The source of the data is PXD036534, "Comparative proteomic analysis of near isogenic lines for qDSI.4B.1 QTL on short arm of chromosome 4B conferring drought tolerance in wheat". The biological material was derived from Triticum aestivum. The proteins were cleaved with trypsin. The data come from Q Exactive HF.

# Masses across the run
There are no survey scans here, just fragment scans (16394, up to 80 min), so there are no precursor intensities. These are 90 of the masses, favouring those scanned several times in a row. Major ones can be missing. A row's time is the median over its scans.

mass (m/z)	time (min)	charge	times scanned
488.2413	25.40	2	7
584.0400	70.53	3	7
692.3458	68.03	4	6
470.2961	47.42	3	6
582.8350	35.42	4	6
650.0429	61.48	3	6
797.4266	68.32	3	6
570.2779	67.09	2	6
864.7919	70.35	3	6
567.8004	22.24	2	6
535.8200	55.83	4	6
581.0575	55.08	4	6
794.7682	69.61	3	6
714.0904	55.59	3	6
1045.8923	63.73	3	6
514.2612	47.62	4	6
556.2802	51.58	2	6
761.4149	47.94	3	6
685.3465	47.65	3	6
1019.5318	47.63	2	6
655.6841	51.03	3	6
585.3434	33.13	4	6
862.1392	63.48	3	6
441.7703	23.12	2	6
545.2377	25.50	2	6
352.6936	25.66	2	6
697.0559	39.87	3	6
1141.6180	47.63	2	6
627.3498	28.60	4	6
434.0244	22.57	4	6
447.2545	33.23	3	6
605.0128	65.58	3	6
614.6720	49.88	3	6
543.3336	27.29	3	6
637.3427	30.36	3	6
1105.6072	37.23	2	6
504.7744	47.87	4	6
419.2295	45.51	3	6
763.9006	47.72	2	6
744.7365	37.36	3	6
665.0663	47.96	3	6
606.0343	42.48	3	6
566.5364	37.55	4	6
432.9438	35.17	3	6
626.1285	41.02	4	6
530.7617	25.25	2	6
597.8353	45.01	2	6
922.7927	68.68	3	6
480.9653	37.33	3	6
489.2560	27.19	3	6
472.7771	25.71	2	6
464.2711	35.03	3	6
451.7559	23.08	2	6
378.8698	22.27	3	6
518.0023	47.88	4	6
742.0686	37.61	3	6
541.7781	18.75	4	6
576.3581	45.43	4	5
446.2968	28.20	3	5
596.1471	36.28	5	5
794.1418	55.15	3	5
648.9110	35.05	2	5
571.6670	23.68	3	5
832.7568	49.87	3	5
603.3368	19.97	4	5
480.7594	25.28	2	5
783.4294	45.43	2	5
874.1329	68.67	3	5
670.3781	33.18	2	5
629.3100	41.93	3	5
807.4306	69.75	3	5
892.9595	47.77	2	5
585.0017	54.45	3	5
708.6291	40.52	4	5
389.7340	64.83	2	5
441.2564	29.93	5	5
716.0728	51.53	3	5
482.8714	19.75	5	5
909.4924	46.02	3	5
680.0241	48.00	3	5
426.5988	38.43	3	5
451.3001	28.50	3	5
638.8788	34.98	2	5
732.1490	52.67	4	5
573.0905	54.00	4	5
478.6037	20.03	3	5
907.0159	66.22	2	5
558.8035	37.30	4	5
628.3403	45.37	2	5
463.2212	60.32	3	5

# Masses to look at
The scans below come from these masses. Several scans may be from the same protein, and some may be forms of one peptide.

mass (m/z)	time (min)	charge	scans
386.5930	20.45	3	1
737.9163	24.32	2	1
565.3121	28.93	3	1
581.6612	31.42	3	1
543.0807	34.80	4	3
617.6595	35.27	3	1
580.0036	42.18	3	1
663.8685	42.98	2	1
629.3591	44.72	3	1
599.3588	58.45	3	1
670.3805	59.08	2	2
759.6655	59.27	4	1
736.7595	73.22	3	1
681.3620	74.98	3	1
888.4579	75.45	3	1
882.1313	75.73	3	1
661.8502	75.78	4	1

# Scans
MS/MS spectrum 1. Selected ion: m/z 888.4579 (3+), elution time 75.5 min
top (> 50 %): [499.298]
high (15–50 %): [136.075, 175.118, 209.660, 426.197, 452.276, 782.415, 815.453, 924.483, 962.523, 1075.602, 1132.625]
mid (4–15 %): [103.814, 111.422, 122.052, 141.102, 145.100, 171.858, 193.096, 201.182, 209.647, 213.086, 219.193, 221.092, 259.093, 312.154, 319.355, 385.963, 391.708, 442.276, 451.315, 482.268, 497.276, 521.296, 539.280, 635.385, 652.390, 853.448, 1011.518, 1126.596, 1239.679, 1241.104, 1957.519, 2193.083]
Fragment assignments: 175.118 [y1 +R]; 499.298 [y4 +PVQ]; 782.415 [y7 +PAD]; 391.708 [y7++]; 853.448 [y8 +A]; 924.483 [y9 +A]; 1011.518 [y10 +S]; 452.276 [b1 +(+304.21)-F]; 652.390 [b3 +SL]; 815.453 [b4 +Y]; 962.523 [b5 +F]; 1075.602 [b6 +L]; 1132.625 [b7 +G]; 482.268 [y4-NH3]; 521.296 [b2-H2O]; 193.096 [internal-GY-CO]; 213.086 [internal-DP]; 221.092 [internal-GY]; 312.154 [internal-DPV]; 136.075 [immonium Y]
Best match: (+304.21)-FSLYFLGYEDLSAAPADPVQR
Certainty: 0.99
Source protein: Lactoylglutathione lyase (CFC21_021340, A0A9R1E9F7)

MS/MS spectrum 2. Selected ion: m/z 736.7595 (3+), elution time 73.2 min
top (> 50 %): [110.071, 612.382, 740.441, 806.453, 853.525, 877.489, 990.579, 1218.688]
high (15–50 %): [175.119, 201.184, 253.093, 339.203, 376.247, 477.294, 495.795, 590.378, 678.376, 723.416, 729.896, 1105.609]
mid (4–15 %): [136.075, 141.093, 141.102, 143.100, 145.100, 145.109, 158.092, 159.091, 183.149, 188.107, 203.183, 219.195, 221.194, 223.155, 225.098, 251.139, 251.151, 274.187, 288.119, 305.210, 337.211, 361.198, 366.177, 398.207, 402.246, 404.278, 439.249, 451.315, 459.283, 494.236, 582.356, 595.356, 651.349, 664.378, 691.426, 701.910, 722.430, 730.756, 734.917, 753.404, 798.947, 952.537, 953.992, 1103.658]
Fragment assignments: 175.119 [y1 +R]; 274.187 [y2 +V]; 402.246 [y3 +Q]; 612.382 [y5 +PI]; 740.441 [y6 +Q]; 853.525 [y7 +L]; 495.795 [y8++ +H]; 1105.609 [y9 +D]; 701.910 [y12++ +ALI]; 376.247 [b1 +(+304.21)-A]; 477.294 [b2 +T]; 590.378 [b3 +L]; 691.426 [b4 +T]; 806.453 [b5 +D]; 877.489 [b6 +A]; 990.579 [b7 +L]; 1103.658 [b8 +I]; 1218.688 [b9 +D]; 678.376 [b10++ +H]; 734.917 [b11++ +L]; 798.947 [b12++ +Q]; 158.092 [y1-NH3]; 595.356 [y5-NH3]; 723.416 [y6-NH3]; 459.283 [b2-H2O]; 730.756 [precursor-H2O+++]; 223.155 [internal-HL-CO]; 225.098 [internal-DH-CO]; 251.151 [internal-HL]; 253.093 [internal-DH]; 288.119 [internal-TDA]; 339.203 [internal-LQP]; 366.177 [internal-IDH]; 494.236 [internal-DHLQ]; 110.071 [immonium H]; 305.210 [intact tag]
Best match: (+304.21)-ATLTDALIDHLQPIQVR
Certainty: 0.99
Source protein: tryptophan--tRNA ligase (LOC123079054, A0A3B6GYT7)

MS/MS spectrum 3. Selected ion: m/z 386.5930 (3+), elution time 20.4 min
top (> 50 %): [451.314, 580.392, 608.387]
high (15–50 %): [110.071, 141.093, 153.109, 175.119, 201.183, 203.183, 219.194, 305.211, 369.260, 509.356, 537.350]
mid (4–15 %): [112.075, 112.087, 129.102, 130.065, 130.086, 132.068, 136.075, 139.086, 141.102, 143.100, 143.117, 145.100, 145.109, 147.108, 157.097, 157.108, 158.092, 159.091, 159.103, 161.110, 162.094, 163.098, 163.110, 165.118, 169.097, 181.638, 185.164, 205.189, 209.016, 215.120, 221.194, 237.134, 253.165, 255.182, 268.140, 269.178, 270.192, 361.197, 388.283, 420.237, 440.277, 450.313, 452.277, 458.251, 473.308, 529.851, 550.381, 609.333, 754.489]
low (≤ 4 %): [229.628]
Fragment assignments: 451.314 [y1 +K(+304.21)]; 550.381 [y2 +V]; 473.308 [y6++]; 529.851 [y7++ +L]; 369.260 [b3 +VLR]; 537.350 [b5 +PA]; 269.178 [b5++]; 608.387 [b6 +A]; 185.164 [a2]; 509.356 [a5]; 580.392 [a6]; 112.087 [immonium R-NH3]; 305.211 [intact tag]
Best match: VLRPAAVK(+304.21)
Certainty: 0.99
Source protein: GrpE protein homolog (CAMPLR22A2D_LOCUS3036, A0A7H4LII6)

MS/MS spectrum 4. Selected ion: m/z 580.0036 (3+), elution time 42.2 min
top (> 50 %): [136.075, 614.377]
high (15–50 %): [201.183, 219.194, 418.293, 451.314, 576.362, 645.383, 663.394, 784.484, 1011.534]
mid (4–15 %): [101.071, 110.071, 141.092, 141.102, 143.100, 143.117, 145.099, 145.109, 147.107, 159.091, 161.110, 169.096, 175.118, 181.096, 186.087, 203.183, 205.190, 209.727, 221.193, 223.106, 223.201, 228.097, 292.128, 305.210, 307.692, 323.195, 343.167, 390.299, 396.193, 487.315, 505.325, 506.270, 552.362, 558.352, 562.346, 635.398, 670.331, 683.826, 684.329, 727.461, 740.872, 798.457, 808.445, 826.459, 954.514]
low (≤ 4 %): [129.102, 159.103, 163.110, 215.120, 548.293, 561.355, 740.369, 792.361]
Fragment assignments: 451.314 [y1 +K(+304.21)]; 614.377 [y2 +Y]; 307.692 [y2++]; 727.461 [y3 +I]; 784.484 [y4 +G]; 418.293 [b1 +(+304.21)-I]; 505.325 [b2 +S]; 576.362 [b3 +A]; 663.394 [b4 +S]; 826.459 [b5 +Y]; 954.514 [b6 +Q]; 1011.534 [b7 +G]; 487.315 [b2-H2O]; 558.352 [b3-H2O]; 645.383 [b4-H2O]; 808.445 [b5-H2O]; 390.299 [a1]; 635.398 [a4]; 798.457 [a5]; 186.087 [internal-QG]; 292.128 [internal-YQ]; 101.071 [immonium Q]; 136.075 [immonium Y]; 305.210 [intact tag]
Best match: (+304.21)-ISASYQGIYK(+304.21)
Certainty: 0.99
Source protein: GrpE protein homolog (CAMPLR22A2D_LOCUS3036, A0A7H4LII6)

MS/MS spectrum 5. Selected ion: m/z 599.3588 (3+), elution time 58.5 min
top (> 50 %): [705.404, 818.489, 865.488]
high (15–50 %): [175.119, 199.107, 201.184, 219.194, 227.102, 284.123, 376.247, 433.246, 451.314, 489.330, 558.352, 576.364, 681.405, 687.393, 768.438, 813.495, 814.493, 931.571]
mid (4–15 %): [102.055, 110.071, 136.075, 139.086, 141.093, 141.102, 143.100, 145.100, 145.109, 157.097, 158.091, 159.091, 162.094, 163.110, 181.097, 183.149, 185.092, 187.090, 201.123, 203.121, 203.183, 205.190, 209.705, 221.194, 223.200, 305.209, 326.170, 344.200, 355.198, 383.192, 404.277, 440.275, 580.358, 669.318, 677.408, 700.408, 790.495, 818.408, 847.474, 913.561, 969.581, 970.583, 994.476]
Fragment assignments: 451.314 [y1 +K(+304.21)]; 580.358 [y2 +E]; 681.405 [y3 +T]; 768.438 [y4 +S]; 865.488 [y5 +P]; 433.246 [y5++]; 376.247 [b1 +(+304.21)-A]; 489.330 [b2 +L]; 576.364 [b3 +S]; 705.404 [b4 +E]; 818.489 [b5 +L]; 931.571 [b6 +I]; 847.474 [y5-H2O]; 558.352 [b3-H2O]; 687.393 [b4-H2O]; 913.561 [b6-H2O]; 677.408 [a4]; 790.495 [a5]; 157.097 [internal-PS-CO]; 185.092 [internal-PS]; 201.123 [internal-LS]; 102.055 [immonium E]; 305.209 [intact tag]
Best match: (+304.21)-ALSELIPSTEK(+304.21)
Certainty: 0.99
Source protein: WPP domain-containing protein (A0A3B6EM97)

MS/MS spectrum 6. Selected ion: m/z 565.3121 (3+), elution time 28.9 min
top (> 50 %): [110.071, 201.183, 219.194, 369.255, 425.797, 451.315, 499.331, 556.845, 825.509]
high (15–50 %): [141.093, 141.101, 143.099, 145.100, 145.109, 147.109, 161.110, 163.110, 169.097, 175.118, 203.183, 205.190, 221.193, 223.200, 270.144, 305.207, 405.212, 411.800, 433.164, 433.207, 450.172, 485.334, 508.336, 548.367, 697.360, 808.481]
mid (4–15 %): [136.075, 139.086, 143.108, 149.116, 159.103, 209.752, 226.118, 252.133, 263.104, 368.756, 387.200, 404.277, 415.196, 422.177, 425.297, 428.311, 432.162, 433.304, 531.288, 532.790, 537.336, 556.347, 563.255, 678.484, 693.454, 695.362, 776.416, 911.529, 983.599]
Fragment assignments: 175.118 [y1 +R]; 531.288 [y4 +VQE]; 404.277 [b1 +(+304.21)-V]; 532.790 [b6++]; 415.196 [y3-NH3]
Best match: (+304.21)-VFRDNQVVQER
Certainty: 0.30
Source protein: Tyrosine phosphorylation protein A (TypA1, U3RA73), if the peptide is right

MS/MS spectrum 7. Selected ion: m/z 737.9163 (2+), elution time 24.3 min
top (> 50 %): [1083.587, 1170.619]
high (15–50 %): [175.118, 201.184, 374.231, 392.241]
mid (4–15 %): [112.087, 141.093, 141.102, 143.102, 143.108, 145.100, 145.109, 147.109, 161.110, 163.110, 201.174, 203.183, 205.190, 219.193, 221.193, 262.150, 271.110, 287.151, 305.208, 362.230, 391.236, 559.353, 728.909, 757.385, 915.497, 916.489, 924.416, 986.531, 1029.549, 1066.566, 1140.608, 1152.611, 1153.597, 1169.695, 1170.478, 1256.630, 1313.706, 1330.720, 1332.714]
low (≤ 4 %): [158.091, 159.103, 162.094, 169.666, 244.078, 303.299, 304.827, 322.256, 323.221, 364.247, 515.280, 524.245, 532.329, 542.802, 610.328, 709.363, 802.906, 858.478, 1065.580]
Fragment assignments: 175.118 [y1 +R]; 262.150 [y2 +S]; 559.353 [y5 +LAI]; 858.478 [y8 +GQN]; 915.497 [y9 +G]; 986.531 [y10 +A]; 1083.587 [y11 +P]; 392.241 [b1 +(+304.21)-S]; 1029.549 [b8]; 158.091 [y1-NH3]; 1065.580 [y11-H2O]; 1066.566 [y11-NH3]; 364.247 [a1]; 728.909 [precursor-H2O++]; 112.087 [immonium R-NH3]
Best match: (+304.21)-SPAGGQNLAISR
Certainty: 0.99
Source protein: RRM domain-containing protein (A0A3B6AW14)

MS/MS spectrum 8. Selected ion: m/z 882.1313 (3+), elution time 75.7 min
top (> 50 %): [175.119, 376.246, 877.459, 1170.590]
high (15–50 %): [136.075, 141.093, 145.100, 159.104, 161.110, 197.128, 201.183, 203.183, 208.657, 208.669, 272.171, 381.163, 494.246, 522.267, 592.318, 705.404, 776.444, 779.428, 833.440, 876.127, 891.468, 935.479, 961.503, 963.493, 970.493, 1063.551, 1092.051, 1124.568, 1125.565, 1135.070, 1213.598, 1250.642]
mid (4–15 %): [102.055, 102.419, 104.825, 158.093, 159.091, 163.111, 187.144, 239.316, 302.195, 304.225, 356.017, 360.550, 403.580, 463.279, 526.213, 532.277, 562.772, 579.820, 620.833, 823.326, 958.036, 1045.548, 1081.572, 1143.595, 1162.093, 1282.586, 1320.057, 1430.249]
Fragment assignments: 175.119 [y1 +R]; 779.428 [y6]; 620.833 [y10++]; 877.459 [y15++]; 970.493 [y17++ +AD]; 1135.070 [y20++ +SEI]; 376.246 [b1 +(+304.21)-A]; 463.279 [b2 +S]; 592.318 [b3 +E]; 705.404 [b4 +I]; 776.444 [b5 +A]; 891.468 [b6 +D]; 1063.551 [b8 +AT]; 158.093 [y1-NH3]; 833.440 [y7-NH3]; 961.503 [y8-NH3]; 1124.568 [y9-NH3]; 1045.548 [b8-H2O]; 876.127 [precursor-H2O+++]; 102.055 [immonium E]; 136.075 [immonium Y]; 1125.565 [y9-NH3 13C]
Best match: (+304.21)-ASEIADATLNNVYQAMGFLRR
Certainty: 0.99
Source protein: tryptophan--tRNA ligase (LOC123079054, A0A3B6GYT7)

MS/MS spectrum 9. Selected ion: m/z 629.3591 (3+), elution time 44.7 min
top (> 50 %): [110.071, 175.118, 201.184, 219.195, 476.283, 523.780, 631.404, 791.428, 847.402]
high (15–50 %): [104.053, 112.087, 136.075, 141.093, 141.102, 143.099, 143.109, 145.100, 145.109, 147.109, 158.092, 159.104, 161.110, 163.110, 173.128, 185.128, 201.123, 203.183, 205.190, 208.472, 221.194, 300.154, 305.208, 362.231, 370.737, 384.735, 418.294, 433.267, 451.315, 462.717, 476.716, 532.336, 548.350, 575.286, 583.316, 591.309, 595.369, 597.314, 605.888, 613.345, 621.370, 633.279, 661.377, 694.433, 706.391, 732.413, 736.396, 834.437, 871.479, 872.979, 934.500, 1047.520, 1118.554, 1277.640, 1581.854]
Fragment assignments: 175.118 [y1 +R]; 476.283 [y4 +TLS]; 591.309 [y5 +D]; 613.345 [y8++ +AMK(+304.21)]; 362.231 [b1 +(+304.21)-G]; 433.267 [b2 +A]; 532.336 [b3 +V]; 661.377 [b4 +E]; 732.413 [b5 +A]; 158.092 [y1-NH3]; 104.053 [immonium M]; 112.087 [immonium R-NH3]; 305.208 [intact tag]
Best match: (+304.21)-GAVEAMK(+304.21)DTLSR
Certainty: 0.99
Source protein: GRAM domain-containing protein (CFC21_096763, A0A9R1LT36)

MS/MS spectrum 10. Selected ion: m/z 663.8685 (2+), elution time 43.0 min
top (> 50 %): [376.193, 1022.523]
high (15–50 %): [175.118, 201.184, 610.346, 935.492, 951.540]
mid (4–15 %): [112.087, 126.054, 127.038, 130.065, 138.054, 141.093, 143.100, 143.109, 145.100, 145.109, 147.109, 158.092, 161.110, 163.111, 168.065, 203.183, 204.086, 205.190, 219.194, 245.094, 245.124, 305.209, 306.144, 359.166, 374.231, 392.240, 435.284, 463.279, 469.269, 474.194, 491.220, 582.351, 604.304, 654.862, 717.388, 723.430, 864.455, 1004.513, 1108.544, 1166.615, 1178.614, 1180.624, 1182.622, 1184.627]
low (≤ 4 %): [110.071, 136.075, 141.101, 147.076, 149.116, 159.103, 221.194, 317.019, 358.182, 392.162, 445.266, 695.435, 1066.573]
Fragment assignments: 175.118 [y1 +R]; 376.193 [y4 +GGS]; 491.220 [y5 +D]; 604.304 [y6 +L]; 717.388 [y7 +L]; 864.455 [y8 +F]; 935.492 [y9 +A]; 392.240 [b1 +(+304.21)-S]; 463.279 [b2 +A]; 610.346 [b3 +F]; 723.430 [b4 +L]; 951.540 [b6 +LD]; 158.092 [y1-NH3]; 245.124 [y2-NH3]; 358.182 [y4-H2O]; 359.166 [y4-NH3]; 474.194 [y5-NH3]; 445.266 [b2-H2O]; 435.284 [a2]; 582.351 [a3]; 695.435 [a4]; 654.862 [precursor-H2O++]; 112.087 [immonium R-NH3]
Best match: (+304.21)-SAFLLDGGSR
Certainty: 0.99
Source protein: betaine-aldehyde dehydrogenase (LOC123189460, A0A3B6B0K1)

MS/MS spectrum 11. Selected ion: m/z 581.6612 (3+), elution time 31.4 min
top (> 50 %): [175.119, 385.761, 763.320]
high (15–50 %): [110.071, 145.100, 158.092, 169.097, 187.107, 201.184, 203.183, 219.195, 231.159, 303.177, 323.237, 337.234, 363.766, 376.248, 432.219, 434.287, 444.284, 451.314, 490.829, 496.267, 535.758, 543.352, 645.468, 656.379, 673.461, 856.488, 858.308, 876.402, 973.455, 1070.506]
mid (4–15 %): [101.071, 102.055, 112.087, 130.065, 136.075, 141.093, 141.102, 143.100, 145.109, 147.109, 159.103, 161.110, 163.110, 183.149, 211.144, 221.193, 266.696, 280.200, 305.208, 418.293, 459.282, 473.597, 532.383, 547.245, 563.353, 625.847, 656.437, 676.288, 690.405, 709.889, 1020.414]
Fragment assignments: 175.119 [y1 +R]; 303.177 [y2 +Q]; 432.219 [y3 +E]; 547.245 [y4 +D]; 676.288 [y5 +E]; 763.320 [y6 +S]; 876.402 [y7 +L]; 973.455 [y8 +P]; 1070.506 [y9 +P]; 535.758 [y9++]; 231.159 [b1++ +(+304.21)-R]; 673.461 [b3 +VL]; 337.234 [b3++]; 385.761 [b4++ +P]; 434.287 [b5++ +P]; 490.829 [b6++ +L]; 656.379 [b9++ +SED]; 158.092 [y1-NH3]; 543.352 [b2-NH3]; 656.437 [b3-NH3]; 532.383 [a2]; 645.468 [a3]; 183.149 [internal-LP-CO]; 211.144 [internal-LP]; 101.071 [immonium Q]; 102.055 [immonium E]; 112.087 [immonium R-NH3]
Best match: (+304.21)-RVLPPLSEDEQR
Certainty: 0.99
Source protein: Uncharacterized protein (TRAES_3BF016000040CFD_c1, A0A077S0K3)

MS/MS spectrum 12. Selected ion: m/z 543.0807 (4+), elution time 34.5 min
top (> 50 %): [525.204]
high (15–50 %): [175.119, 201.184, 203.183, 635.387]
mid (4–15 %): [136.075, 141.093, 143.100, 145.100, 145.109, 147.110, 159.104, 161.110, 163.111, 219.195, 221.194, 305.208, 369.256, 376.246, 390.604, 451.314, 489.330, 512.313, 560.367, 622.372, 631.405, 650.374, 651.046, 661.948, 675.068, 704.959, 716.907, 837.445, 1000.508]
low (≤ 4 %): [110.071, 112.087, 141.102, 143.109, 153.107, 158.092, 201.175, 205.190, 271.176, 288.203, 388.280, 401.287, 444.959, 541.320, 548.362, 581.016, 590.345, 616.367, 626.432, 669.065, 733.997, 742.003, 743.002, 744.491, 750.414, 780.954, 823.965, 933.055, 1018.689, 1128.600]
Fragment assignments: 175.119 [y1 +R]; 288.203 [y2 +L]; 401.287 [y3 +I]; 635.387 [y5 +SF]; 750.414 [y6 +D]; 837.445 [y7 +S]; 1000.508 [y8 +Y]; 716.907 [y9++ +K(+304.21)]; 369.256 [b1++ +(+304.21)-K(+304.21)]; 390.604 [b2+++ +K(+304.21)]; 444.959 [b3+++ +Y]; 512.313 [b5+++ +SD]; 590.345 [b7+++ +SF]; 158.092 [y1-NH3]; 271.176 [y2-NH3]; 933.055 [b8-NH3++]; 112.087 [immonium R-NH3]; 136.075 [immonium Y]
Best match: (+304.21)-K(+304.21)K(+304.21)YSDSFILR
Certainty: 0.90
Source protein: Large ribosomal subunit protein uL2cz/uL2cy (rpl2-A, P11534)

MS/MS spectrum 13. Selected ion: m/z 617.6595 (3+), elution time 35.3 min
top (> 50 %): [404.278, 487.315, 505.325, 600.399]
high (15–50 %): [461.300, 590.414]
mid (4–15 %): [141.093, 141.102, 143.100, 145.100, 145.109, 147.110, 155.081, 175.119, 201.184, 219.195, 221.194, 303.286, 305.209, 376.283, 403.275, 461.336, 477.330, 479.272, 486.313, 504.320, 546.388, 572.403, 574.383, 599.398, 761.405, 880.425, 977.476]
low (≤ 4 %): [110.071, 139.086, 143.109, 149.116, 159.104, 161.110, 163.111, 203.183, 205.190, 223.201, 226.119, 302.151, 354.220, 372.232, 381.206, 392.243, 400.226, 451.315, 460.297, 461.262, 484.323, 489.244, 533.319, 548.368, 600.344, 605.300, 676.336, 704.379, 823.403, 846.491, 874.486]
Fragment assignments: 175.119 [y1 +R]; 605.300 [y5]; 676.336 [y6 +A]; 823.403 [y7 +F]; 880.425 [y8 +G]; 977.476 [y9 +P]; 489.244 [y9++]; 392.243 [b1 +(+304.21)-S]; 479.272 [b2 +S]; 704.379 [b4 +PQ]; 761.405 [b5 +G]; 874.486 [b6 +L]; 461.262 [b2-H2O]; 846.491 [a6]; 305.209 [intact tag]
Best match: (+304.21)-SSPQGLPGFASNQTR
Certainty: 0.90
Source protein: Pentacotripeptide-repeat region of PRORP domain-containing protein (A0A3B6BYR8)

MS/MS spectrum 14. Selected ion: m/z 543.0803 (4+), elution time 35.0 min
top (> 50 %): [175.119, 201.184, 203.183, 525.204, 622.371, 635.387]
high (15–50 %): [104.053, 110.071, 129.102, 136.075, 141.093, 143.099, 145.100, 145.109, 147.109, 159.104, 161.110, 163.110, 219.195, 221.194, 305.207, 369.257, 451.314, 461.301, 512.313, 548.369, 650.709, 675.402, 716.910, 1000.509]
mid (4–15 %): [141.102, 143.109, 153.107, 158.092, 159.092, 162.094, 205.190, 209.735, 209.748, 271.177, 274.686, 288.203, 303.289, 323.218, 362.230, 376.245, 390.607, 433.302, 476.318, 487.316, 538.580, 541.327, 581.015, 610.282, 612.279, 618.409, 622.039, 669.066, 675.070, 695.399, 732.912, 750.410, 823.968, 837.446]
The same precursor as scan 12. Recurring here: scan 12's b5+++, y1, y2, y5, y6, y7, y8 and y9++.
Fragment assignments: 175.119 [y1 +R]; 288.203 [y2 +L]; 635.387 [y5 +SFI]; 750.410 [y6 +D]; 837.446 [y7 +S]; 1000.509 [y8 +Y]; 716.910 [y9++ +K(+304.21)]; 369.257 [b1++ +(+304.21)-K(+304.21)]; 390.607 [b2+++ +K(+304.21)]; 512.313 [b5+++ +YSD]; 541.327 [b6+++ +S]; 158.092 [y1-NH3]; 271.177 [y2-NH3]; 538.580 [precursor-H2O++++]; 136.075 [immonium Y]
Best match: (+304.21)-K(+304.21)K(+304.21)YSDSFILR
Certainty: 0.90
Source protein: Large ribosomal subunit protein uL2cz/uL2cy (rpl2-A, P11534)

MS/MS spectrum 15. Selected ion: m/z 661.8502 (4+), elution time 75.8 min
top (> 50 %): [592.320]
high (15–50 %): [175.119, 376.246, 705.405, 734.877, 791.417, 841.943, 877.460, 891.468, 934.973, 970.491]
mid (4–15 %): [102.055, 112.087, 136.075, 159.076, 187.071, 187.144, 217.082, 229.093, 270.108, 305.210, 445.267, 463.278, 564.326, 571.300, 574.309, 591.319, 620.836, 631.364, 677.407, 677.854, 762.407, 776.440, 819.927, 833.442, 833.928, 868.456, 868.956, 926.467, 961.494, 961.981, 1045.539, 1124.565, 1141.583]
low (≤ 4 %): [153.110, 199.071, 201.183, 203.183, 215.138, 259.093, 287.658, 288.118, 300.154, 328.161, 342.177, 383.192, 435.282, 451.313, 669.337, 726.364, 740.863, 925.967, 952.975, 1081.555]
The same neutral mass as scan 8, at another charge and at about the same time. Shared peaks include scan 8's b3, b4, b5, b6, y1, y10++, y15++ and y17++.
Fragment assignments: 175.119 [y1 +R]; 1141.583 [y9]; 571.300 [y9++]; 620.836 [y10++ +V]; 677.854 [y11++ +N]; 734.877 [y12++ +N]; 791.417 [y13++ +L]; 841.943 [y14++ +T]; 877.460 [y15++ +A]; 934.973 [y16++ +D]; 970.491 [y17++ +A]; 376.246 [b1 +(+304.21)-A]; 463.278 [b2 +S]; 592.320 [b3 +E]; 705.405 [b4 +I]; 776.440 [b5 +A]; 891.468 [b6 +D]; 631.364 [y5-NH3]; 762.407 [y6-NH3]; 833.442 [y7-NH3]; 961.494 [y8-NH3]; 1124.565 [y9-NH3]; 669.337 [y11-NH3++]; 726.364 [y12-NH3++]; 868.456 [y15-H2O++]; 868.956 [y15-NH3++]; 925.967 [y16-H2O++]; 926.467 [y16-NH3++]; 961.981 [y17-NH3++]; 445.267 [b2-H2O]; 574.309 [b3-H2O]; 1045.539 [b8-H2O]; 435.282 [a2]; 564.326 [a3]; 677.407 [a4]; 159.076 [internal-AD-CO]; 187.071 [internal-AD]; 187.144 [internal-TL-CO]; 199.071 [internal-SE-H2O]; 215.138 [internal-TL]; 217.082 [internal-SE]; 229.093 [internal-NN]; 270.108 [internal-DAT-H2O]; 288.118 [internal-DAT]; 300.154 [internal-IAD]; 328.161 [internal-NNV]; 342.177 [internal-LNN]; 102.055 [immonium E]; 112.087 [immonium R-NH3]; 136.075 [immonium Y]; 305.210 [intact tag]
Best match: (+304.21)-ASEIADATLNNVYQAMGFLRR
Certainty: 0.99
Source protein: tryptophan--tRNA ligase (LOC123079054, A0A3B6GYT7)

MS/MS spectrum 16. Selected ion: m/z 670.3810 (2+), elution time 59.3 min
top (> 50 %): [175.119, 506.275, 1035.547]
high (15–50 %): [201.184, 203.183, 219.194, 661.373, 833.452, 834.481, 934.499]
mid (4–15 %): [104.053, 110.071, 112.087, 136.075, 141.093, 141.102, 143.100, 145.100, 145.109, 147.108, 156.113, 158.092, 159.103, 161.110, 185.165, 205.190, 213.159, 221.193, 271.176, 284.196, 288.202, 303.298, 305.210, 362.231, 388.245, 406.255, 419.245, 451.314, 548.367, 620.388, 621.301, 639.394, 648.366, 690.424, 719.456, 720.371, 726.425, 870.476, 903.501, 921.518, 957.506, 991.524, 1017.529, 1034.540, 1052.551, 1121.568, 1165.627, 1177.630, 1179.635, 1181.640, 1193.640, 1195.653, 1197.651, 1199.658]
Fragment assignments: 175.119 [y1 +R]; 288.202 [y2 +L]; 419.245 [y3 +M]; 506.275 [y4 +S]; 621.301 [y5 +D]; 720.371 [y6 +V]; 833.452 [y7 +L]; 934.499 [y8 +T]; 406.255 [b1 +(+304.21)-T]; 620.388 [b3 +TL]; 719.456 [b4 +V]; 834.481 [b5 +D]; 921.518 [b6 +S]; 1052.551 [b7 +M]; 1165.627 [b8 +L]; 158.092 [y1-NH3]; 271.176 [y2-NH3]; 903.501 [b6-H2O]; 1034.540 [b7-H2O]; 661.373 [precursor-H2O++]; 185.165 [internal-LV-CO]; 213.159 [internal-LV]; 104.053 [immonium M]; 112.087 [immonium R-NH3]; 305.210 [intact tag]
Best match: (+304.21)-TTLVDSMLR
Certainty: 0.99
Source protein: Tyrosine phosphorylation protein A (TypA1, U3RA73)

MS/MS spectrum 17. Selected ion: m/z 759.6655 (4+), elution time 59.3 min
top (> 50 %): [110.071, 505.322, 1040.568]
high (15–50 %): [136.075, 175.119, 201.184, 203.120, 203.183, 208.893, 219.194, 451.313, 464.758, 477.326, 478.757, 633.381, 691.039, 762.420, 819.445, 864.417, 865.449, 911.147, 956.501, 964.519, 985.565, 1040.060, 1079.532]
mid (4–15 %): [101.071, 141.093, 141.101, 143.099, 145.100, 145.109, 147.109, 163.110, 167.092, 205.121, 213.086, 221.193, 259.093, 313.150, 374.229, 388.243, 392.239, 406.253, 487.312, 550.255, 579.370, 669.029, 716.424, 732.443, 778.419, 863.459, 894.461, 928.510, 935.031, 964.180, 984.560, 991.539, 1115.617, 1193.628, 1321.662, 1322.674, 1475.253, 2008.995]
Fragment assignments: 175.119 [y1 +R]; 778.419 [y6]; 865.449 [y7 +S]; 964.519 [y8 +V]; 1079.532 [y9 +D]; 1321.662 [y11 +EL]; 991.539 [y14++ +DLK(+304.21)]; 1040.060 [y15++ +P]; 392.239 [b1 +(+304.21)-S]; 505.322 [b2 +L]; 633.381 [b3 +Q]; 762.420 [b4 +E]; 819.445 [b5 +G]; 956.501 [b6 +H]; 478.757 [b6++]; 691.039 [b13+++]; 487.312 [b2-H2O]; 477.326 [a2]; 928.510 [a6]; 213.086 [internal-PD]; 101.071 [immonium Q]; 110.071 [immonium H]; 1040.568 [y15++ 13C]; 1322.674 [y11 13C]
Best match: (+304.21)-SLQEGHPDLK(+304.21)ELDVSTNLFQR selected as M+1
Certainty: 0.99
Source protein: WPP domain-containing protein (A0A3B6EM97)

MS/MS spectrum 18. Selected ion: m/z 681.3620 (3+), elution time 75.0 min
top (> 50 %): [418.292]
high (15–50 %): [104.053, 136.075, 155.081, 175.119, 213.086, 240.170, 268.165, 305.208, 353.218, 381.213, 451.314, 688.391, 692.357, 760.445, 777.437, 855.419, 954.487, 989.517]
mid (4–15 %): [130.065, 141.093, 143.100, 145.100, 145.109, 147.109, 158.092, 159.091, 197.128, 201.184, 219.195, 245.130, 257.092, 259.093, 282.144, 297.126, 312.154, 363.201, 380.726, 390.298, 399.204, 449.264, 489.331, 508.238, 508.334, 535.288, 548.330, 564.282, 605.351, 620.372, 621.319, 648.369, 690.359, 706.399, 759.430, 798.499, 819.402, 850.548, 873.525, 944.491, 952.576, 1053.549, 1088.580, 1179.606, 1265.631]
Fragment assignments: 175.119 [y1 +R]; 508.238 [y4 +ALC(+45.99)]; 621.319 [y5 +L]; 692.357 [y6 +A]; 855.419 [y7 +Y]; 954.487 [y8 +V]; 1053.549 [y9 +V]; 1265.631 [y11 +PD]; 449.264 [b2 +(+304.21)-GS]; 548.330 [b3 +V]; 605.351 [b4 +G]; 706.399 [b5 +T]; 777.437 [b6 +A]; 989.517 [b8 +PD]; 1088.580 [b9 +V]; 158.092 [y1-NH3]; 688.391 [b5-H2O]; 759.430 [b6-H2O]; 312.154 [internal-PDV]; 136.075 [immonium Y]
Best match: (+304.21)-GSVGTAPDVVYALALC(+45.99)R
Certainty: 0.99
Source protein: Cysteine-rich receptor-like protein kinase (A0A3B6QB81)

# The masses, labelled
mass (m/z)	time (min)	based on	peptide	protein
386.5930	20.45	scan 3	VLRPAAVK(+304.21)	GrpE protein homolog (A0A7H4LII6)
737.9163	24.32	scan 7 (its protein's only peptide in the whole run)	(+304.21)-SPAGGQNLAISR	RRM domain-containing protein (A0A3B6AW14) (rests on one peptide)
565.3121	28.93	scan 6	(+304.21)-VFRDNQVVQER (only a guess)	TypA1, if the peptide is right
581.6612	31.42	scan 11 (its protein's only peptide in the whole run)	(+304.21)-RVLPPLSEDEQR	Uncharacterized protein (A0A077S0K3) (rests on one peptide)
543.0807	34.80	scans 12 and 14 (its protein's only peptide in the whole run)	(+304.21)-K(+304.21)K(+304.21)YSDSFILR	rpl2-A (rests on one peptide)
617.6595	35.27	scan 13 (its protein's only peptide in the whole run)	(+304.21)-SSPQGLPGFASNQTR	Pentacotripeptide-repeat region of PRORP domain-containing protein (A0A3B6BYR8) (rests on one peptide)
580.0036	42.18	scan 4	(+304.21)-ISASYQGIYK(+304.21)	GrpE protein homolog (A0A7H4LII6)
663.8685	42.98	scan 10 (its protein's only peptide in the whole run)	(+304.21)-SAFLLDGGSR	betaine-aldehyde dehydrogenase (A0A3B6B0K1) (rests on one peptide)
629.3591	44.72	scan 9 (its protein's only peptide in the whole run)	(+304.21)-GAVEAMK(+304.21)DTLSR	GRAM domain-containing protein (A0A9R1LT36) (rests on one peptide)
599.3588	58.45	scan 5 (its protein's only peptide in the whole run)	(+304.21)-ALSELIPSTEK(+304.21)	WPP domain-containing protein (A0A3B6EM97) (rests on one peptide)
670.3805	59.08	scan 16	(+304.21)-TTLVDSMLR	TypA1
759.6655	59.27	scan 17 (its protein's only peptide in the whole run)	(+304.21)-SLQEGHPDLK(+304.21)ELDVSTNLFQR selected as M+1	WPP domain-containing protein (A0A3B6EM97) (rests on one peptide)
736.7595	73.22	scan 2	(+304.21)-ATLTDALIDHLQPIQVR	tryptophan--tRNA ligase (A0A3B6GYT7)
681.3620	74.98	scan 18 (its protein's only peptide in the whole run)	(+304.21)-GSVGTAPDVVYALALC(+45.99)R	Cysteine-rich receptor-like protein kinase (A0A3B6QB81) (rests on one peptide)
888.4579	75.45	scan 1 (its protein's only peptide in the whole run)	(+304.21)-FSLYFLGYEDLSAAPADPVQR	Lactoylglutathione lyase (A0A9R1E9F7) (rests on one peptide)
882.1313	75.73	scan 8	(+304.21)-ASEIADATLNNVYQAMGFLRR	tryptophan--tRNA ligase (A0A3B6GYT7)
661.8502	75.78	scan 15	(+304.21)-ASEIADATLNNVYQAMGFLRR	tryptophan--tRNA ligase (A0A3B6GYT7)

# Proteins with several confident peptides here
- Scans 2, 8 and 15: 2 peptides of tryptophan--tRNA ligase (LOC123079054, A0A3B6GYT7). These scans cover residues 340-356 and 378-398 of its 398 residues.
- Scans 3 and 4: 2 peptides of GrpE protein homolog (CAMPLR22A2D_LOCUS3036, A0A7H4LII6). These scans cover residues 238-247 and 303-310 of its 338 residues.
- Scans 5 and 17: 2 peptides of WPP domain-containing protein (A0A3B6EM97). These scans cover residues 262-272 and 435-455 of its 589 residues.